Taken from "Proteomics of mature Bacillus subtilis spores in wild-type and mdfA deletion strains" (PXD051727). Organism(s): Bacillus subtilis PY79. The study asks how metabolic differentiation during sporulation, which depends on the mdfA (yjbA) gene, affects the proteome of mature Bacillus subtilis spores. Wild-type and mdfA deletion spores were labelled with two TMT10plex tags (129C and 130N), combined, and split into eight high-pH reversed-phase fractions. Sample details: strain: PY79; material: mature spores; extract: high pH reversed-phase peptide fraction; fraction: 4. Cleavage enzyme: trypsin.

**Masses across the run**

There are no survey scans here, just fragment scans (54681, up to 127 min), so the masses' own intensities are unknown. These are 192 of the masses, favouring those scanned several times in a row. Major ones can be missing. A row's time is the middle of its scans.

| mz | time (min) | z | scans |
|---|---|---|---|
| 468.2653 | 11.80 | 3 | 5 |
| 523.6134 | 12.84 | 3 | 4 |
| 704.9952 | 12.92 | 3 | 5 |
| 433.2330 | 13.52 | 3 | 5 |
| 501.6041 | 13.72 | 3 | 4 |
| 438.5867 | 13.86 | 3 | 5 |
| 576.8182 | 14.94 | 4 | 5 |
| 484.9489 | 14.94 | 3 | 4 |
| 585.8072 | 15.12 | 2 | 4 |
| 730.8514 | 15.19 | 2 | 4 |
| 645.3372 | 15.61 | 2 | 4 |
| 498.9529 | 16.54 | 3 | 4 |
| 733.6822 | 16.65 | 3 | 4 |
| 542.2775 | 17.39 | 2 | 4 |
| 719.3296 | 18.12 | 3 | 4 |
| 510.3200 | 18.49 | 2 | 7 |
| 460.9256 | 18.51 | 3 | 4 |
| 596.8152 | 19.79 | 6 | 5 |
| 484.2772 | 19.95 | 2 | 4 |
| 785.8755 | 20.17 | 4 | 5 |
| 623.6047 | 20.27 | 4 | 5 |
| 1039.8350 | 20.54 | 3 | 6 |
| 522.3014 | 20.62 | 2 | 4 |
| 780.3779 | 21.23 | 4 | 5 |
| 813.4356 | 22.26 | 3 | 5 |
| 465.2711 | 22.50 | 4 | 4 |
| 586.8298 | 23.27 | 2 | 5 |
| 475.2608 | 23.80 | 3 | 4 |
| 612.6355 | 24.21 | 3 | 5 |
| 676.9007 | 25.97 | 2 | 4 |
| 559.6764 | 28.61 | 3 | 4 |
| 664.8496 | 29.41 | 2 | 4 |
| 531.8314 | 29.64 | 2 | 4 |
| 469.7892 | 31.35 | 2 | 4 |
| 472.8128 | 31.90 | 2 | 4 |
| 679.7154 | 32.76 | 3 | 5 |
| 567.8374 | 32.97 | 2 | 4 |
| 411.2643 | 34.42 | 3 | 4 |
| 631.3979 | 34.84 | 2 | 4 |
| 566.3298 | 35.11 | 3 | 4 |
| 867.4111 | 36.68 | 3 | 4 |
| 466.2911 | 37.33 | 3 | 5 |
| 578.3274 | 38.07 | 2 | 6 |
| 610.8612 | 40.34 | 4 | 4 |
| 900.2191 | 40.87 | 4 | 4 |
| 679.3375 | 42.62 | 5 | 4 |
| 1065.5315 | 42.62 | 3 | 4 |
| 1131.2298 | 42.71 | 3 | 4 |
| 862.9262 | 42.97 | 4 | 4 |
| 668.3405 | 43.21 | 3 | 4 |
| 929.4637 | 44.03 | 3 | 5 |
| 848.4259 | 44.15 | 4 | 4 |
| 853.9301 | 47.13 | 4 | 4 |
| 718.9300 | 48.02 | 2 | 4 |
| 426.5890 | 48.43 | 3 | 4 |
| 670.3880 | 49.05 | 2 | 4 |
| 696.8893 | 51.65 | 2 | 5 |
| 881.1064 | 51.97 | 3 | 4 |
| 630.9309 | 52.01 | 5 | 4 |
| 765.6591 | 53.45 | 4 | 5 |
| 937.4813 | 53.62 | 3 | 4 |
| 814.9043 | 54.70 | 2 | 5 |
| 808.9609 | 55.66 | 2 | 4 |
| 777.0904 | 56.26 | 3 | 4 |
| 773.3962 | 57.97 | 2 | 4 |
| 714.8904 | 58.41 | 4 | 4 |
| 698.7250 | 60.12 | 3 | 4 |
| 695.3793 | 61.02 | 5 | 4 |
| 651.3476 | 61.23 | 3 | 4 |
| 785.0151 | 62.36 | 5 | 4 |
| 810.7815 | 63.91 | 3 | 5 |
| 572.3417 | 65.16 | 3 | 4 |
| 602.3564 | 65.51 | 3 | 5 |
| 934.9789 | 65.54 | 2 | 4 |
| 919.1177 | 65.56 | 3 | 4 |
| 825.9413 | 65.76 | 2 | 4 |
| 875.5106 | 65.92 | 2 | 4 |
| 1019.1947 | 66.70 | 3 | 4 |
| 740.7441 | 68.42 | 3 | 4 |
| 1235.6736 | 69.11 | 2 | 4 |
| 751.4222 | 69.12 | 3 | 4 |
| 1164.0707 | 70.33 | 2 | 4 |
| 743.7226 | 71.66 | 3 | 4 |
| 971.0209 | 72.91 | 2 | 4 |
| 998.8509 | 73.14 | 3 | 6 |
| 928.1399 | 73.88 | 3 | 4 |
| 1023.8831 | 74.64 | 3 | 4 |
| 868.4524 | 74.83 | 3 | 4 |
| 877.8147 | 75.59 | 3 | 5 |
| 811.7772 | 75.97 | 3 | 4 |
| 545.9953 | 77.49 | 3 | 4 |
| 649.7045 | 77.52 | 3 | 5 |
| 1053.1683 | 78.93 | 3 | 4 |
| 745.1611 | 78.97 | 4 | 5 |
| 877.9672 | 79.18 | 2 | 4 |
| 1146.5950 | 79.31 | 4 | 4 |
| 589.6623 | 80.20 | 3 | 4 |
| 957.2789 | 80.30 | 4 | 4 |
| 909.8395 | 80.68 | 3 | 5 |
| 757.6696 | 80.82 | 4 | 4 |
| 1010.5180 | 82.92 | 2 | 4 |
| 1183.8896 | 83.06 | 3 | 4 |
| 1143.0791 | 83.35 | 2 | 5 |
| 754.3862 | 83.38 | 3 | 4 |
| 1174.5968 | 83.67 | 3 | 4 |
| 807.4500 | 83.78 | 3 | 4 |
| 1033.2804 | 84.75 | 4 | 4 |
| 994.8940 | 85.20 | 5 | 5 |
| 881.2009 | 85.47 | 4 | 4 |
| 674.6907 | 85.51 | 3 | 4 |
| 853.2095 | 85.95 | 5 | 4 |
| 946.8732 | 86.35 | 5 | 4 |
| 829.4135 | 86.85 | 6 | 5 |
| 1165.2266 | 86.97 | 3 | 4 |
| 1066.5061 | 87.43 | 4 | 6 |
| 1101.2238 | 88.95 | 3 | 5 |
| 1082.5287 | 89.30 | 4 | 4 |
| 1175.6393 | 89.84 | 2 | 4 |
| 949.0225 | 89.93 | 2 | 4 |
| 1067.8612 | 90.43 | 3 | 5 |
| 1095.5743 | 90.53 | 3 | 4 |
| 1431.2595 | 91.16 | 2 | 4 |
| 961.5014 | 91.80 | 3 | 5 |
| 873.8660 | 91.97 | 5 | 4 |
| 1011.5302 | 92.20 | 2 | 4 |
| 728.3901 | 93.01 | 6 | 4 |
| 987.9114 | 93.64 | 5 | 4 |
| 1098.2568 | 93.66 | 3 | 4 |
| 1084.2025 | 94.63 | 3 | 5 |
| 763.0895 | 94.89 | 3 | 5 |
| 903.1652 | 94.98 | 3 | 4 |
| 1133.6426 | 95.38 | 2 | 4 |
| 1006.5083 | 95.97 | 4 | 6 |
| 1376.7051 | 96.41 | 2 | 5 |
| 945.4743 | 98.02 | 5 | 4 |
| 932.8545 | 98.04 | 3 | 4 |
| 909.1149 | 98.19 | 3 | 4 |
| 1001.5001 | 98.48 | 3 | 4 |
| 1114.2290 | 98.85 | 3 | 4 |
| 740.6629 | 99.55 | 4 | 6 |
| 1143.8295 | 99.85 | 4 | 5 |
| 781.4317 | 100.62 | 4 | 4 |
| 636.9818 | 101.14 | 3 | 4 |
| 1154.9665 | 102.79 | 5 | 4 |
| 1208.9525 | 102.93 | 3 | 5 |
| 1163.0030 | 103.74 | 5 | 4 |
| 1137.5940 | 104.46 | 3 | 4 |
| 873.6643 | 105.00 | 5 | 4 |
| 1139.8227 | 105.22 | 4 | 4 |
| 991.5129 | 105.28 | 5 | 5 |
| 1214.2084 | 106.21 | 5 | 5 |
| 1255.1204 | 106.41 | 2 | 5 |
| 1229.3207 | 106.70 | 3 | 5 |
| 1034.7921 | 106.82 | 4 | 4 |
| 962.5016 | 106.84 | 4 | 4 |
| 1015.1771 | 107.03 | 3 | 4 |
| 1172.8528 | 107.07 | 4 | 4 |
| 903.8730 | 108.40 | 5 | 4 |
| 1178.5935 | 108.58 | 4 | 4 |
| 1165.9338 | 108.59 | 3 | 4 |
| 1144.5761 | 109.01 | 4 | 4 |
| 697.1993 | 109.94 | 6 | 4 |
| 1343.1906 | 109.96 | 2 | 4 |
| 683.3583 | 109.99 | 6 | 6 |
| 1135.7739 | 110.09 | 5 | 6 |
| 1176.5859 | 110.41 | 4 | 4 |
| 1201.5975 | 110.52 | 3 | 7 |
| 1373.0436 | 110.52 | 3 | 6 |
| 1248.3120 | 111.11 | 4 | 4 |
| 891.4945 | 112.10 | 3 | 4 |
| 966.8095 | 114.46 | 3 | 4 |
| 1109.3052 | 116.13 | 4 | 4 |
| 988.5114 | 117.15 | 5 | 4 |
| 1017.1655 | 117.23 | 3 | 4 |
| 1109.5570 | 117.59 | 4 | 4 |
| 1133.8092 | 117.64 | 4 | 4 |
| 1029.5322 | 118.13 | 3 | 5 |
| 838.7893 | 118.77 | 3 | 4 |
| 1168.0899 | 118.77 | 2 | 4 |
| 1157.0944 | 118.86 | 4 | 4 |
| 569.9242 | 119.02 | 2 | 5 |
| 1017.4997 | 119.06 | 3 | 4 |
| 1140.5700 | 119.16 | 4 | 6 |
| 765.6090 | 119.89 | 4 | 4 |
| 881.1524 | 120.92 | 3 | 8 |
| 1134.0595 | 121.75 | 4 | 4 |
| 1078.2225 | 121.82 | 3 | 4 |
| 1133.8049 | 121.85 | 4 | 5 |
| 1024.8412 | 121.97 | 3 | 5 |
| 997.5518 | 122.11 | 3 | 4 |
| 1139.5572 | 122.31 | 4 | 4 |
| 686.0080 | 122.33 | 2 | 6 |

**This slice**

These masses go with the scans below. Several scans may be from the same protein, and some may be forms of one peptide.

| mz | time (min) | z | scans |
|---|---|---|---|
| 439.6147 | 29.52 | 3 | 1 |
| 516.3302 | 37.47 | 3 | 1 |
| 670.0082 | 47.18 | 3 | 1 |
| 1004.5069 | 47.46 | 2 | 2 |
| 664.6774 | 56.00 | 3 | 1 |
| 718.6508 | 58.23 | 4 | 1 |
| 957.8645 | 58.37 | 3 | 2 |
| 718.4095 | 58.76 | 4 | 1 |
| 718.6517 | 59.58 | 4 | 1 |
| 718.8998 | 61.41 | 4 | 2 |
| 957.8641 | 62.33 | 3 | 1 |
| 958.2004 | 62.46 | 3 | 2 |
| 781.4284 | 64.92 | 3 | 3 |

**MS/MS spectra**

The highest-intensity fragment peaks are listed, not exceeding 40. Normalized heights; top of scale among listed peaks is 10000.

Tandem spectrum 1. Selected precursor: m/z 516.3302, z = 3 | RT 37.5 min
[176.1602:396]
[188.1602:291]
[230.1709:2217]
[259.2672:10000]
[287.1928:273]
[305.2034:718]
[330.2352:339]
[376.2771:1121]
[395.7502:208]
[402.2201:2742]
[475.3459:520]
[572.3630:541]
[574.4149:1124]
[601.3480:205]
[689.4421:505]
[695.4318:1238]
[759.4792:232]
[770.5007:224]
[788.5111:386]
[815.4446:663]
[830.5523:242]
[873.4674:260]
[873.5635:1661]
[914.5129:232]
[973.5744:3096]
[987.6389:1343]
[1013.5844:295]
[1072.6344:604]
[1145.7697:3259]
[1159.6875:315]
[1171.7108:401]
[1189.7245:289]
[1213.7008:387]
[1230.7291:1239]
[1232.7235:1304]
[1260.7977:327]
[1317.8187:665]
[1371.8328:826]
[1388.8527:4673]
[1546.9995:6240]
Labelled peaks: y1 +K[TMT6plex] 376.2771, y2 +V 475.3459, y3 +V 574.4149, y4 +D 689.4421, y5 +V 788.5111, y6 +K[TMT6plex] 1145.7697, y7 +N[Deamidated] 1260.7977, b1 +[TMT6plex]-G 287.1928, b2 +N[Deamidated] 402.2201, b3 +K[TMT6plex] 759.4792, b5 +VD 973.5744, b6 +V 1072.6344, b7 +V 1171.7108, y5-H2O 770.5007, N[Deamidated]K[TMT6plex]V internal 572.3630, whole tag 230.1709
Assignment: [TMT6plex]-GN[Deamidated]K[TMT6plex]VDVVK[TMT6plex] - very high, 99%

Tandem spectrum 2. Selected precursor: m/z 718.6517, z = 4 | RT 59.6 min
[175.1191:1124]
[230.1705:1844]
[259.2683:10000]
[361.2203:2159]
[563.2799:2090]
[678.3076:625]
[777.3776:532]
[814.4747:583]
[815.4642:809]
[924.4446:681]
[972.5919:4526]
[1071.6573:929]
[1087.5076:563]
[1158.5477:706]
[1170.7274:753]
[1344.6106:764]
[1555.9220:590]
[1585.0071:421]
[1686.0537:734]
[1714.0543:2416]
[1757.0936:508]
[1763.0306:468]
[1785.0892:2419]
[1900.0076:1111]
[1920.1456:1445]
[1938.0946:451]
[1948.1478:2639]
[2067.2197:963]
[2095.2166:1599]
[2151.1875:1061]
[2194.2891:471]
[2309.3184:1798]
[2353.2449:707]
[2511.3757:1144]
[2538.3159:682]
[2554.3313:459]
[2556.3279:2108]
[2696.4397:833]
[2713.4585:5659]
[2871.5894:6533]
Labelled peaks: y1 +R 175.1191, y3 +SV 361.2203, y5 +SN[Deamidated] 563.2799, y6 +D 678.3076, y7 +V 777.3776, y8 +F 924.4446, y9 +Y 1087.5076, y10 +A 1158.5477, y12 +GE 1344.6106, y15 +VVK[TMT6plex] 1900.0076, b5 972.5919, b6 +V 1071.6573, b7 +V 1170.7274, b9 +K[TMT6plex]G 1585.0071, b10 +E 1714.0543, b11 +A 1785.0892, b12 +Y 1948.1478, b13 +F 2095.2166, b14 +V 2194.2891, b15 +D 2309.3184, b17 +SN[Deamidated] 2511.3757, a10 1686.0537, a11 1757.0936, a12 1920.1456, a13 2067.2197, prec 2871.5894, whole tag 230.1705
Assignment: [TMT6plex]-GNK[TMT6plex]VDVVK[TMT6plex]GEAYFVDSN[Deamidated]SVR - very high, 98%

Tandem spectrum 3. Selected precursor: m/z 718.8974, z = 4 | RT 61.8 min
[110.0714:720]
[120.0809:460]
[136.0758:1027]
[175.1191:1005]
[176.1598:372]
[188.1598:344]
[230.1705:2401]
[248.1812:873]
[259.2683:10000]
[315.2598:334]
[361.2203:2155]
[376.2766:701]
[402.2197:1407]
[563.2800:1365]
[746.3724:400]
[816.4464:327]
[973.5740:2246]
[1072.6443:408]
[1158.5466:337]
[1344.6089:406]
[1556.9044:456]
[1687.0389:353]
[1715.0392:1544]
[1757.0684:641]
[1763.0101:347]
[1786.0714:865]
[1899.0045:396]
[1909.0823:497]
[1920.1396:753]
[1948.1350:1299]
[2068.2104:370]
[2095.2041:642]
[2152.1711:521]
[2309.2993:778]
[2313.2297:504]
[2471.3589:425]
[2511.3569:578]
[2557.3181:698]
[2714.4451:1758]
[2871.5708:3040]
Against scan 2, the neutral mass is about 0.98 Da heavier. Recurring here: that scan's y1, y3, y5, y10 and y12. Moved by the same mass: that scan's b5 to 973.5740, b6 to 1072.6443, b10 to 1715.0392, b11 to 1786.0714.
Labelled peaks: y1 +R 175.1191, y3 +SV 361.2203, y5 +SN[Deamidated] 563.2800, y10 1158.5466, y12 +GE 1344.6089, y18 2471.3589, b2 +[TMT6plex]-GN[Deamidated] 402.2197, b5 +K[TMT6plex]VD 973.5740, b6 +V 1072.6443, b10 1715.0392, b11 +A 1786.0714, a10 1687.0389, imm F 120.0809, imm Y 136.0758, whole tag 230.1705
Assignment: [TMT6plex]-GN[Deamidated]K[TMT6plex]VDVVK[TMT6plex]GEAYFVDSN[Deamidated]SVR - high, 90%

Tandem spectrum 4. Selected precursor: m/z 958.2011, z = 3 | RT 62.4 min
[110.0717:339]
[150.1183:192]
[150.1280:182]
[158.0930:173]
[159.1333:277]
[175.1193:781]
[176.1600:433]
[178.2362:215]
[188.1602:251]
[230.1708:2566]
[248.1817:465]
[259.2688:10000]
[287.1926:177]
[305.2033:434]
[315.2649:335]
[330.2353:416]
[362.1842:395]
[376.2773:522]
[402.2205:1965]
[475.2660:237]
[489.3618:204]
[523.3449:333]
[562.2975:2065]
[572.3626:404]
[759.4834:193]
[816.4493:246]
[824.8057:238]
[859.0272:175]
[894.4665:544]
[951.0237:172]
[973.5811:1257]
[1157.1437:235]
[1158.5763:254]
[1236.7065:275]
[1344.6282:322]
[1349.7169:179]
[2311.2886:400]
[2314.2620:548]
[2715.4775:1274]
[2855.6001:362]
Labelled peaks: y1 +R 175.1193, y4 +NSV 475.2660, y5 +S 562.2975, b1 +[TMT6plex]-G 287.1926, b2 +N[Deamidated] 402.2205, b3 +K[TMT6plex] 759.4834, b5 +VD 973.5811, y1-NH3 158.0930, N[Deamidated]K[TMT6plex]V internal 572.3626, whole tag 230.1708
Assignment: [TMT6plex]-GN[Deamidated]K[TMT6plex]VDVVK[TMT6plex]GEAYFVDSNSVR at M+1 - moderate, 65%

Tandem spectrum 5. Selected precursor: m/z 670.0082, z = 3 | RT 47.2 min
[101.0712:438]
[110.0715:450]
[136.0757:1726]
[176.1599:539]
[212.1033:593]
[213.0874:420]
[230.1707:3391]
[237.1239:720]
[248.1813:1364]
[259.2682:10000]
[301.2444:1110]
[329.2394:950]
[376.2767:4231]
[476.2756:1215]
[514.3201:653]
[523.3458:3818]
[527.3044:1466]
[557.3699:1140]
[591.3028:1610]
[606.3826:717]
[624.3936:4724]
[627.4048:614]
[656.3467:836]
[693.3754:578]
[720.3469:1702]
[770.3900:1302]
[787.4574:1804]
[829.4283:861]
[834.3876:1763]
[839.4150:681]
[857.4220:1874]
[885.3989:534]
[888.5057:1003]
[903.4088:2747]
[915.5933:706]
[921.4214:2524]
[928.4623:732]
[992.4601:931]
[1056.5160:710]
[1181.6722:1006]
Labelled peaks: y1 +K[TMT6plex] 376.2767, y2 +F 523.3458, y3 +T 624.3936, y4 +Y 787.4574, y5 +T 888.5057, b1 +[TMT6plex]-V 329.2394, b2 +M[Oxidation] 476.2756, b3 +D 591.3028, b4 +E 720.3469, b5 +N 834.3876, b6 +S 921.4214, b7 +A 992.4601, y3-H2O 606.3826, b3-CH4SO 527.3044, b4-CH4SO 656.3467, b5-CH4SO 770.3900, b6-CH4SO 857.4220, b6-H2O 903.4088, b7-CH4SO 928.4623, b8-CH4SO 1056.5160, a1 301.2444, imm Q 101.0712, imm Y 136.0757, whole tag 230.1707
Assignment: [TMT6plex]-VM[Oxidation]DENSAQTYTFK[TMT6plex] - very high, 99%

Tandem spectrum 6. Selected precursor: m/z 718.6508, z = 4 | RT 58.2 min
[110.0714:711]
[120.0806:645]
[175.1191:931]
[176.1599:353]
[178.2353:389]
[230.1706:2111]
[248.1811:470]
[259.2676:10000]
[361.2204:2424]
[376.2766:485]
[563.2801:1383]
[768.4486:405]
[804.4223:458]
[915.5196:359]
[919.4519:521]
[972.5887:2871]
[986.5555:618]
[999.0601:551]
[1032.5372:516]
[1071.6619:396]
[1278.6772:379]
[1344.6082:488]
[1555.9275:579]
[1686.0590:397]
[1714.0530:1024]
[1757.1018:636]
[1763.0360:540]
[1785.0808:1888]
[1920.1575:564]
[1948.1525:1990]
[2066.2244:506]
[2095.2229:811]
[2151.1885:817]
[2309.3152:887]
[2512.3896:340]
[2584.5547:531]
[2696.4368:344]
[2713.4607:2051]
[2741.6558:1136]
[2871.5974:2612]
Same precursor as scan 2. The peaks in common include that scan's b11, b12, b13, b15, y1, y3, y5 and y12.
Labelled peaks: y1 +R 175.1191, y3 +SV 361.2204, y5 +SN[Deamidated] 563.2801, y12 1344.6082, b5 972.5887, b6 +V 1071.6619, b10 1714.0530, b11 +A 1785.0808, b12 +Y 1948.1525, b13 +F 2095.2229, b15 +VD 2309.3152, a10 1686.0590, a11 1757.1018, a12 1920.1575, prec 2871.5974, imm F 120.0806, whole tag 230.1706
Assignment: [TMT6plex]-GNK[TMT6plex]VDVVK[TMT6plex]GEAYFVDSN[Deamidated]SVR - very high, 98%

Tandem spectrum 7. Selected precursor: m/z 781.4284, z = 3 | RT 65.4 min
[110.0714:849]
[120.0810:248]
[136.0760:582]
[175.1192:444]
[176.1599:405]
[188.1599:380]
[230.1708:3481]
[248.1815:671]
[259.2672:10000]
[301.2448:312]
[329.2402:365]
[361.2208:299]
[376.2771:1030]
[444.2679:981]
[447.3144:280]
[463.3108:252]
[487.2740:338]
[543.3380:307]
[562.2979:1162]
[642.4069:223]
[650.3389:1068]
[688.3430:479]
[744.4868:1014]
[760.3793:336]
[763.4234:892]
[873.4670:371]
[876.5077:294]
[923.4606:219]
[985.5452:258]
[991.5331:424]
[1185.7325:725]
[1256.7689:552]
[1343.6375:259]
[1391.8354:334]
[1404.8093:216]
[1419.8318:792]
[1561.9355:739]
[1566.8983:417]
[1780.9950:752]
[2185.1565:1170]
Labelled peaks: y1 +R 175.1192, y3 +SV 361.2208, y5 +SN 562.2979, y8 +FVD 923.4606, y12 1343.6375, b1 +[TMT6plex]-V 329.2402, b2 +D 444.2679, b3 +V 543.3380, b4 +V 642.4069, b7 +K[TMT6plex]GE 1185.7325, b8 +A 1256.7689, b9 +Y 1419.8318, b10 +F 1566.8983, b12 +VD 1780.9950, b14²⁺ +SN 991.5331, a1 301.2448, a9 1391.8354, imm F 120.0810, imm Y 136.0760, whole tag 230.1708
Assignment: [TMT6plex]-VDVVK[TMT6plex]GEAYFVDSNSVR - very high, 99%

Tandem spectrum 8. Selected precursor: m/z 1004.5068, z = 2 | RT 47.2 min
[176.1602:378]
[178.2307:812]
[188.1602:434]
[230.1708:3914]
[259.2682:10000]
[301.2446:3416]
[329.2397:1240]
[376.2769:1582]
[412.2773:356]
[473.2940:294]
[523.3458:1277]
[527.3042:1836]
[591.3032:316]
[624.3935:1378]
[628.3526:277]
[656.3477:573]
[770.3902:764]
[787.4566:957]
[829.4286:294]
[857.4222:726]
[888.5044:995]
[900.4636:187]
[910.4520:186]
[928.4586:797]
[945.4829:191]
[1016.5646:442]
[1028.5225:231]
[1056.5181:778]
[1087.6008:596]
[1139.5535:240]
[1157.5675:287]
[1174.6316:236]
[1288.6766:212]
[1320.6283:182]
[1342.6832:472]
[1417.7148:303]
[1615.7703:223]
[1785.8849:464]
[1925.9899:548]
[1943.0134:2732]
Same neutral mass as scan 5, in a different charge state and at about the same time. The peaks in common include that scan's b1, b3, y1, y2, y3, y4 and y5.
Labelled peaks: y1 +K[TMT6plex] 376.2769, y2 +F 523.3458, y3 +T 624.3935, y4 +Y 787.4566, y5 +T 888.5044, y6 +Q 1016.5646, y7 +A 1087.6008, y8 +S 1174.6316, y9 +N 1288.6766, y10 +E 1417.7148, b1 +[TMT6plex]-V 329.2397, b3 +M[Oxidation]D 591.3032, b2-CH4SO 412.2773, b3-CH4SO 527.3042, b4-CH4SO 656.3477, b5-CH4SO 770.3902, b6-CH4SO 857.4222, b7-CH4SO 928.4586, b8-CH4SO 1056.5181, b9-CH4SO 1157.5675, b10-CH4SO 1320.6283, a1 301.2446, whole tag 230.1708
Assignment: [TMT6plex]-VM[Oxidation]DENSAQTYTFK[TMT6plex] - very high, 99%

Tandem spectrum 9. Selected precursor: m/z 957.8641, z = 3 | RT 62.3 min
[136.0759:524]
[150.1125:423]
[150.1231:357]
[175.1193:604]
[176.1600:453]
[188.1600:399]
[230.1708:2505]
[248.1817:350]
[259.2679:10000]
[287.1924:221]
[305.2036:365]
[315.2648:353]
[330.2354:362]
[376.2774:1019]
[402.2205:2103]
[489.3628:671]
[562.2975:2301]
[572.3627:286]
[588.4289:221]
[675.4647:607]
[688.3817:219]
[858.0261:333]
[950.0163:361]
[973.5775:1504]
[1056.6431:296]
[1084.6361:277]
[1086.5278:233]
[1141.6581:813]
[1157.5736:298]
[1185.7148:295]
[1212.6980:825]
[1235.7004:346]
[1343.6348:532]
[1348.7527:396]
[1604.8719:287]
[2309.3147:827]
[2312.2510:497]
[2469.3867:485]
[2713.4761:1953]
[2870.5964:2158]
Against scan 3, this peptide measures about 0.99 Da lighter. Recurring here: that scan's b2, b5 and y1. Shifted by that mass: scan 3's y5 to 562.2975, y10 to 1157.5736, y12 to 1343.6348.
Labelled peaks: y1 +R 175.1193, y5 562.2975, y9 1086.5278, y10 +A 1157.5736, y12 +GE 1343.6348, y15²⁺ +VVK[TMT6plex] 950.0163, y18²⁺ +K[TMT6plex]VD 1235.7004, b1 +[TMT6plex]-G 287.1924, b2 +N[Deamidated] 402.2205, b5 +K[TMT6plex]VD 973.5775, b10²⁺ 858.0261, N[Deamidated]K[TMT6plex]V internal 572.3627, imm Y 136.0759, whole tag 230.1708
Assignment: [TMT6plex]-GN[Deamidated]K[TMT6plex]VDVVK[TMT6plex]GEAYFVDSNSVR - high, 90%

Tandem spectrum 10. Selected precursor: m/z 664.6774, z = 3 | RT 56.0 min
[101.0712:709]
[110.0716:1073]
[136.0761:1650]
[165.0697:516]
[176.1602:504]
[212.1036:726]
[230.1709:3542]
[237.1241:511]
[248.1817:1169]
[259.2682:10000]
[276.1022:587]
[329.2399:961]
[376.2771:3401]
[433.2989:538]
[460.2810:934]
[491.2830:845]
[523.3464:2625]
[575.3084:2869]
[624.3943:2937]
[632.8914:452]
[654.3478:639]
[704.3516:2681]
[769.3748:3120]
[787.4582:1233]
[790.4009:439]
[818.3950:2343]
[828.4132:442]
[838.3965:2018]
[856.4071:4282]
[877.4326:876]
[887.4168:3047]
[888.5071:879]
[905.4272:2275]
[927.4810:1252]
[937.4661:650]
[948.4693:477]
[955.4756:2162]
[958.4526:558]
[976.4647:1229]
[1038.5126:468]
Against scan 8, the neutral mass is about 15.99 Da lighter. The peaks in common include scan 8's b1, y1, y2, y3, y4 and y5. Moved by the same mass: that scan's b3 to 575.3084.
Labelled peaks: y1 +K[TMT6plex] 376.2771, y2 +F 523.3464, y3 +T 624.3943, y4 +Y 787.4582, y5 +T 888.5071, b1 +[TMT6plex]-V 329.2399, b2 +M 460.2810, b3 +D 575.3084, b4 +E 704.3516, b5 +N 818.3950, b6 +S 905.4272, b7 +A 976.4647, b6-H2O 887.4168, b7-H2O 958.4526, a5 790.4009, a6 877.4326, a7 948.4693, imm Q 101.0712, imm Y 136.0761, whole tag 230.1709
Assignment: [TMT6plex]-VMDENSAQTYTFK[TMT6plex] - very high, 99%

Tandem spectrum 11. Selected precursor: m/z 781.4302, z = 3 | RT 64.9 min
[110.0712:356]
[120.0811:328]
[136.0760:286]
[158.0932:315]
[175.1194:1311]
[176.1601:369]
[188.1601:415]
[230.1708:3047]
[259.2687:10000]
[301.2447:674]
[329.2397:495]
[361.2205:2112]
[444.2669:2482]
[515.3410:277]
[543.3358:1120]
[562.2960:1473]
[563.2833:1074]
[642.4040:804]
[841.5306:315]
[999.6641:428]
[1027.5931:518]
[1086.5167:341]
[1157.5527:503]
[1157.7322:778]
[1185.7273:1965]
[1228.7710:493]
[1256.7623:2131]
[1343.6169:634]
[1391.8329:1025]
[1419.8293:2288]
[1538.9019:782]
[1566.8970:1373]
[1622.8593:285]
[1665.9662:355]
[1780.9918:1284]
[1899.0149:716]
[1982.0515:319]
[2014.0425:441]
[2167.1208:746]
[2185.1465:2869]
Same precursor as scan 7. Recurring here: scan 7's b8, b9, b10, b12, y1, y3, y5 and y12.
Labelled peaks: y1 +R 175.1194, y3 +SV 361.2205, y5 +SN 562.2960, y9 1086.5167, y10 +A 1157.5527, y12 +GE 1343.6169, y15 +VVK[TMT6plex] 1899.0149, y16 +D 2014.0425, b1 +[TMT6plex]-V 329.2397, b2 +D 444.2669, b3 +V 543.3358, b4 +V 642.4040, b5 +K[TMT6plex] 999.6641, b7 +GE 1185.7273, b8 +A 1256.7623, b9 +Y 1419.8293, b10 +F 1566.8970, b11 +V 1665.9662, b12 +D 1780.9918, b14 +SN 1982.0515, y1-NH3 158.0932, a1 301.2447, a3 515.3410, a7 1157.7322, a8 1228.7710, a9 1391.8329, a10 1538.9019, imm F 120.0811, imm Y 136.0760, whole tag 230.1708
Assignment: [TMT6plex]-VDVVK[TMT6plex]GEAYFVDSNSVR - very high, 99%

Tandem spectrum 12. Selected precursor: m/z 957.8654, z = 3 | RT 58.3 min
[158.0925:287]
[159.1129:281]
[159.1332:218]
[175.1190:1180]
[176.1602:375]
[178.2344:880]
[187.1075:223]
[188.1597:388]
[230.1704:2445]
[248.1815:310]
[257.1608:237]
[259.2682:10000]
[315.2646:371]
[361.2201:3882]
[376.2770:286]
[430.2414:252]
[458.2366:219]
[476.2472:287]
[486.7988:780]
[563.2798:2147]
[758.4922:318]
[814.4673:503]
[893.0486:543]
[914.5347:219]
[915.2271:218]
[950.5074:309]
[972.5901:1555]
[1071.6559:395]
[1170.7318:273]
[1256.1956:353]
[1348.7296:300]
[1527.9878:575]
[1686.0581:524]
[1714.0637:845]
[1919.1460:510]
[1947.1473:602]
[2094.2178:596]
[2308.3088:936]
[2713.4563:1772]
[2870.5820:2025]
The same neutral mass as scan 6, in a different charge state and at about the same time. The peaks in common include scan 6's b5, b6, b10, y1, y3 and y5.
Labelled peaks: y1 +R 175.1190, y3 +SV 361.2201, y4 +N[Deamidated] 476.2472, y5 +S 563.2798, y15²⁺ 950.5074, b3 +[TMT6plex]-GNK[TMT6plex] 758.4922, b5 +VD 972.5901, b5²⁺ 486.7988, b6 +V 1071.6559, b7 +V 1170.7318, b8 +K[TMT6plex] 1527.9878, b10 +GE 1714.0637, b11²⁺ +A 893.0486, b17²⁺ 1256.1956, y1-NH3 158.0925, y2-NH3 257.1608, y4-H2O 458.2366, a10 1686.0581, whole tag 230.1704
Assignment: [TMT6plex]-GNK[TMT6plex]VDVVK[TMT6plex]GEAYFVDSN[Deamidated]SVR - very high, 99%

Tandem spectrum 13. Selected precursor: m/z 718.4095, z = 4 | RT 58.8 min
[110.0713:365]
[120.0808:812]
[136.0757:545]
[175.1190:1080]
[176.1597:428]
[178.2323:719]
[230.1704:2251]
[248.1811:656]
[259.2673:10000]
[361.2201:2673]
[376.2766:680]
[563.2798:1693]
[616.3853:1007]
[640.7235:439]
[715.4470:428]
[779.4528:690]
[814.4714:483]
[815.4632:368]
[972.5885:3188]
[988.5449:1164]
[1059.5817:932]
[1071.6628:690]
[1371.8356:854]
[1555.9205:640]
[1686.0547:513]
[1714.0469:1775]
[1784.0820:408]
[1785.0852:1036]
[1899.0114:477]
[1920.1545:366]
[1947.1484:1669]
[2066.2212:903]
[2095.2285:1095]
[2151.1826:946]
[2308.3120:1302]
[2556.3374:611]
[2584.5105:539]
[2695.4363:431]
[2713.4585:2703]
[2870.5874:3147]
Compared with scan 6, this peptide measures about 0.97 Da lighter. Recurring here: that scan's b5, b6, b10, b11, b13, y1 and y3.
Labelled peaks: y1 +R 175.1190, y3 +SV 361.2201, y15 1899.0114, b5 972.5885, b6 +V 1071.6628, b10 1714.0469, b11 +A 1785.0852, b13 +YF 2095.2285, a10 1686.0547, prec 2870.5874, imm F 120.0808, imm Y 136.0757, whole tag 230.1704
Assignment: [TMT6plex]-GNK[TMT6plex]VDVVK[TMT6plex]GEAYFVDSNSVR - high, 90%

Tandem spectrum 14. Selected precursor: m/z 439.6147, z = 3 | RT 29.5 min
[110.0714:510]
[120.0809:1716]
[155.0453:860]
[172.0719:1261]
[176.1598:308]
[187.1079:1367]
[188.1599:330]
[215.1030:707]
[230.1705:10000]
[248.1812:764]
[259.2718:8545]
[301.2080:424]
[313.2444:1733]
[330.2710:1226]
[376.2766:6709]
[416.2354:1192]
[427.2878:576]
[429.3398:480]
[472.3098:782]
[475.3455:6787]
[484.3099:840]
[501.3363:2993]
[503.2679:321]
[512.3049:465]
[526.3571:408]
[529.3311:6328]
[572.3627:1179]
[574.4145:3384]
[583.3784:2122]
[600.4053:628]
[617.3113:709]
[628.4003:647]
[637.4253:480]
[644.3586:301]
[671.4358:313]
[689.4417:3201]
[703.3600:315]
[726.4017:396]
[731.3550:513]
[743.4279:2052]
Compared with scan 1, this peptide measures about 230.15 Da lighter. Recurring here: scan 1's y1, y2, y3 and y4. Moved by the same mass: that scan's b2 to 172.0719, b3 to 529.3311, b5 to 743.4279.
Labelled peaks: y1 +K[TMT6plex] 376.2766, y2 +V 475.3455, y3 +V 574.4145, y4 +D 689.4417, b2 +GN 172.0719, b3 +K[TMT6plex] 529.3311, b4 +V 628.4003, b5 +D 743.4279, y4-H2O 671.4358, b2-NH3 155.0453, b3-NH3 512.3049, b5-NH3 726.4017, a3 501.3363, a4 600.4053, VD-CO internal 187.1079, VD internal 215.1030, NK[TMT6plex] internal 472.3098, K[TMT6plex]VD internal 572.3627, whole tag 230.1705
Assignment: GNK[TMT6plex]VDVVK[TMT6plex] - very high, 99%

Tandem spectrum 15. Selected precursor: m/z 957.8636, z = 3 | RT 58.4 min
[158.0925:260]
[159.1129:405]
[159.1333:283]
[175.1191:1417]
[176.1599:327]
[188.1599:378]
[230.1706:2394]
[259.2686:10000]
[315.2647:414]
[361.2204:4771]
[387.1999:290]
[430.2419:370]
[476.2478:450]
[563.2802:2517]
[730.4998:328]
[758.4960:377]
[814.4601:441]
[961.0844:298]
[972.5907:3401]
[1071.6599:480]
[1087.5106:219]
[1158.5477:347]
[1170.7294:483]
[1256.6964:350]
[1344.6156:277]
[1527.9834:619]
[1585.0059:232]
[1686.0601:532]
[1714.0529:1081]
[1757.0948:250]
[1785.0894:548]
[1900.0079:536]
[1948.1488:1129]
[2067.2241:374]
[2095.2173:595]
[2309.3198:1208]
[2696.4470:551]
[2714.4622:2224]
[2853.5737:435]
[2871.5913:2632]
Same neutral mass as scan 6, in a different charge state and at about the same time. Recurring here: that scan's b11, b12, b13, b15, y1, y3, y5 and y12.
Labelled peaks: y1 +R 175.1191, y3 +SV 361.2204, y4 +N[Deamidated] 476.2478, y5 +S 563.2802, y9 1087.5106, y10 +A 1158.5477, y12 +GE 1344.6156, y15 +VVK[TMT6plex] 1900.0079, b3 +[TMT6plex]-GNK[TMT6plex] 758.4960, b5 +VD 972.5907, b6 +V 1071.6599, b7 +V 1170.7294, b8 +K[TMT6plex] 1527.9834, b9 +G 1585.0059, b10 +E 1714.0529, b11 +A 1785.0894, b12 +Y 1948.1488, b13 +F 2095.2173, b15 +VD 2309.3198, y1-NH3 158.0925, a3 730.4998, a10 1686.0601, a11 1757.0948, a13 2067.2241, prec 2871.5913, whole tag 230.1706
Assignment: [TMT6plex]-GNK[TMT6plex]VDVVK[TMT6plex]GEAYFVDSN[Deamidated]SVR - very high, 99%

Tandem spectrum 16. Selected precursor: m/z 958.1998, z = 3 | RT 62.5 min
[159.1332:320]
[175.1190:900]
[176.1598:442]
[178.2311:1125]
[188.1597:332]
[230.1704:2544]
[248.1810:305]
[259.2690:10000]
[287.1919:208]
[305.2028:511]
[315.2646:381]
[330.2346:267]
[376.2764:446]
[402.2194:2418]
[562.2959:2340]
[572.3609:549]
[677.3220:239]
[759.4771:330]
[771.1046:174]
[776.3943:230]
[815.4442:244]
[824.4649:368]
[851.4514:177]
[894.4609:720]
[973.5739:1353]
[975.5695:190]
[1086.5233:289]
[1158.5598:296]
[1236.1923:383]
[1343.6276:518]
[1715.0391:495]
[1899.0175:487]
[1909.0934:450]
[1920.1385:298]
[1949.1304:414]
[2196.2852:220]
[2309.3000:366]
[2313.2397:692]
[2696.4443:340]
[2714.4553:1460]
Labelled peaks: y1 +R 175.1190, y5 562.2959, y6 +D 677.3220, y7 +V 776.3943, y9 +YF 1086.5233, y12 +GEA 1343.6276, y15 +VVK[TMT6plex] 1899.0175, b1 +[TMT6plex]-G 287.1919, b2 +N[Deamidated] 402.2194, b3 +K[TMT6plex] 759.4771, b5 +VD 973.5739, b10 1715.0391, b12 +AY 1949.1304, N[Deamidated]K[TMT6plex]V internal 572.3609, whole tag 230.1704
Assignment: [TMT6plex]-GN[Deamidated]K[TMT6plex]VDVVK[TMT6plex]GEAYFVDSNSVR at M+1 - moderate, 80%

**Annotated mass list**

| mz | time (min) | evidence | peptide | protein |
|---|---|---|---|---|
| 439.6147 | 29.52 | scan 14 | GNK[TMT6plex]VDVVK[TMT6plex] | pdhD |
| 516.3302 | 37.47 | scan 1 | [TMT6plex]-GN[Deamidated]K[TMT6plex]VDVVK[TMT6plex] | pdhD |
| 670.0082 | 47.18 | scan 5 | [TMT6plex]-VM[Oxidation]DENSAQTYTFK[TMT6plex] | pdhD |
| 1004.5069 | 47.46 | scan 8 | [TMT6plex]-VM[Oxidation]DENSAQTYTFK[TMT6plex] | pdhD |
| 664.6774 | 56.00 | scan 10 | [TMT6plex]-VMDENSAQTYTFK[TMT6plex] | pdhD |
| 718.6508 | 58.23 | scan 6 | [TMT6plex]-GNK[TMT6plex]VDVVK[TMT6plex]GEAYFVDSN[Deamidated]SVR | pdhD |
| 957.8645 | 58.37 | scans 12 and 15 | [TMT6plex]-GNK[TMT6plex]VDVVK[TMT6plex]GEAYFVDSN[Deamidated]SVR | pdhD |
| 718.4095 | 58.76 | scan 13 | [TMT6plex]-GNK[TMT6plex]VDVVK[TMT6plex]GEAYFVDSNSVR | pdhD |
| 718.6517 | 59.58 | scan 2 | [TMT6plex]-GNK[TMT6plex]VDVVK[TMT6plex]GEAYFVDSN[Deamidated]SVR | pdhD |
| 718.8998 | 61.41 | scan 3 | [TMT6plex]-GN[Deamidated]K[TMT6plex]VDVVK[TMT6plex]GEAYFVDSN[Deamidated]SVR | pdhD |
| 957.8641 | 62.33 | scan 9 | [TMT6plex]-GN[Deamidated]K[TMT6plex]VDVVK[TMT6plex]GEAYFVDSNSVR | pdhD |
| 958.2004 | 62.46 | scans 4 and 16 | [TMT6plex]-GN[Deamidated]K[TMT6plex]VDVVK[TMT6plex]GEAYFVDSNSVR at M+1 (uncertain) | pdhD, if the peptide is right |
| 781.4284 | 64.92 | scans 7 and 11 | [TMT6plex]-VDVVK[TMT6plex]GEAYFVDSNSVR | pdhD |

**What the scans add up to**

- Scans 1, 2, 3, 5, 6, 7, 8, 9, 10, 11, 12, 13, 14 and 15: 4 peptides of Dihydrolipoyl dehydrogenase (pdhD, P21880). These scans cover residues 109-141 of its 470 residues. Scans 4 and 16 may belong here too.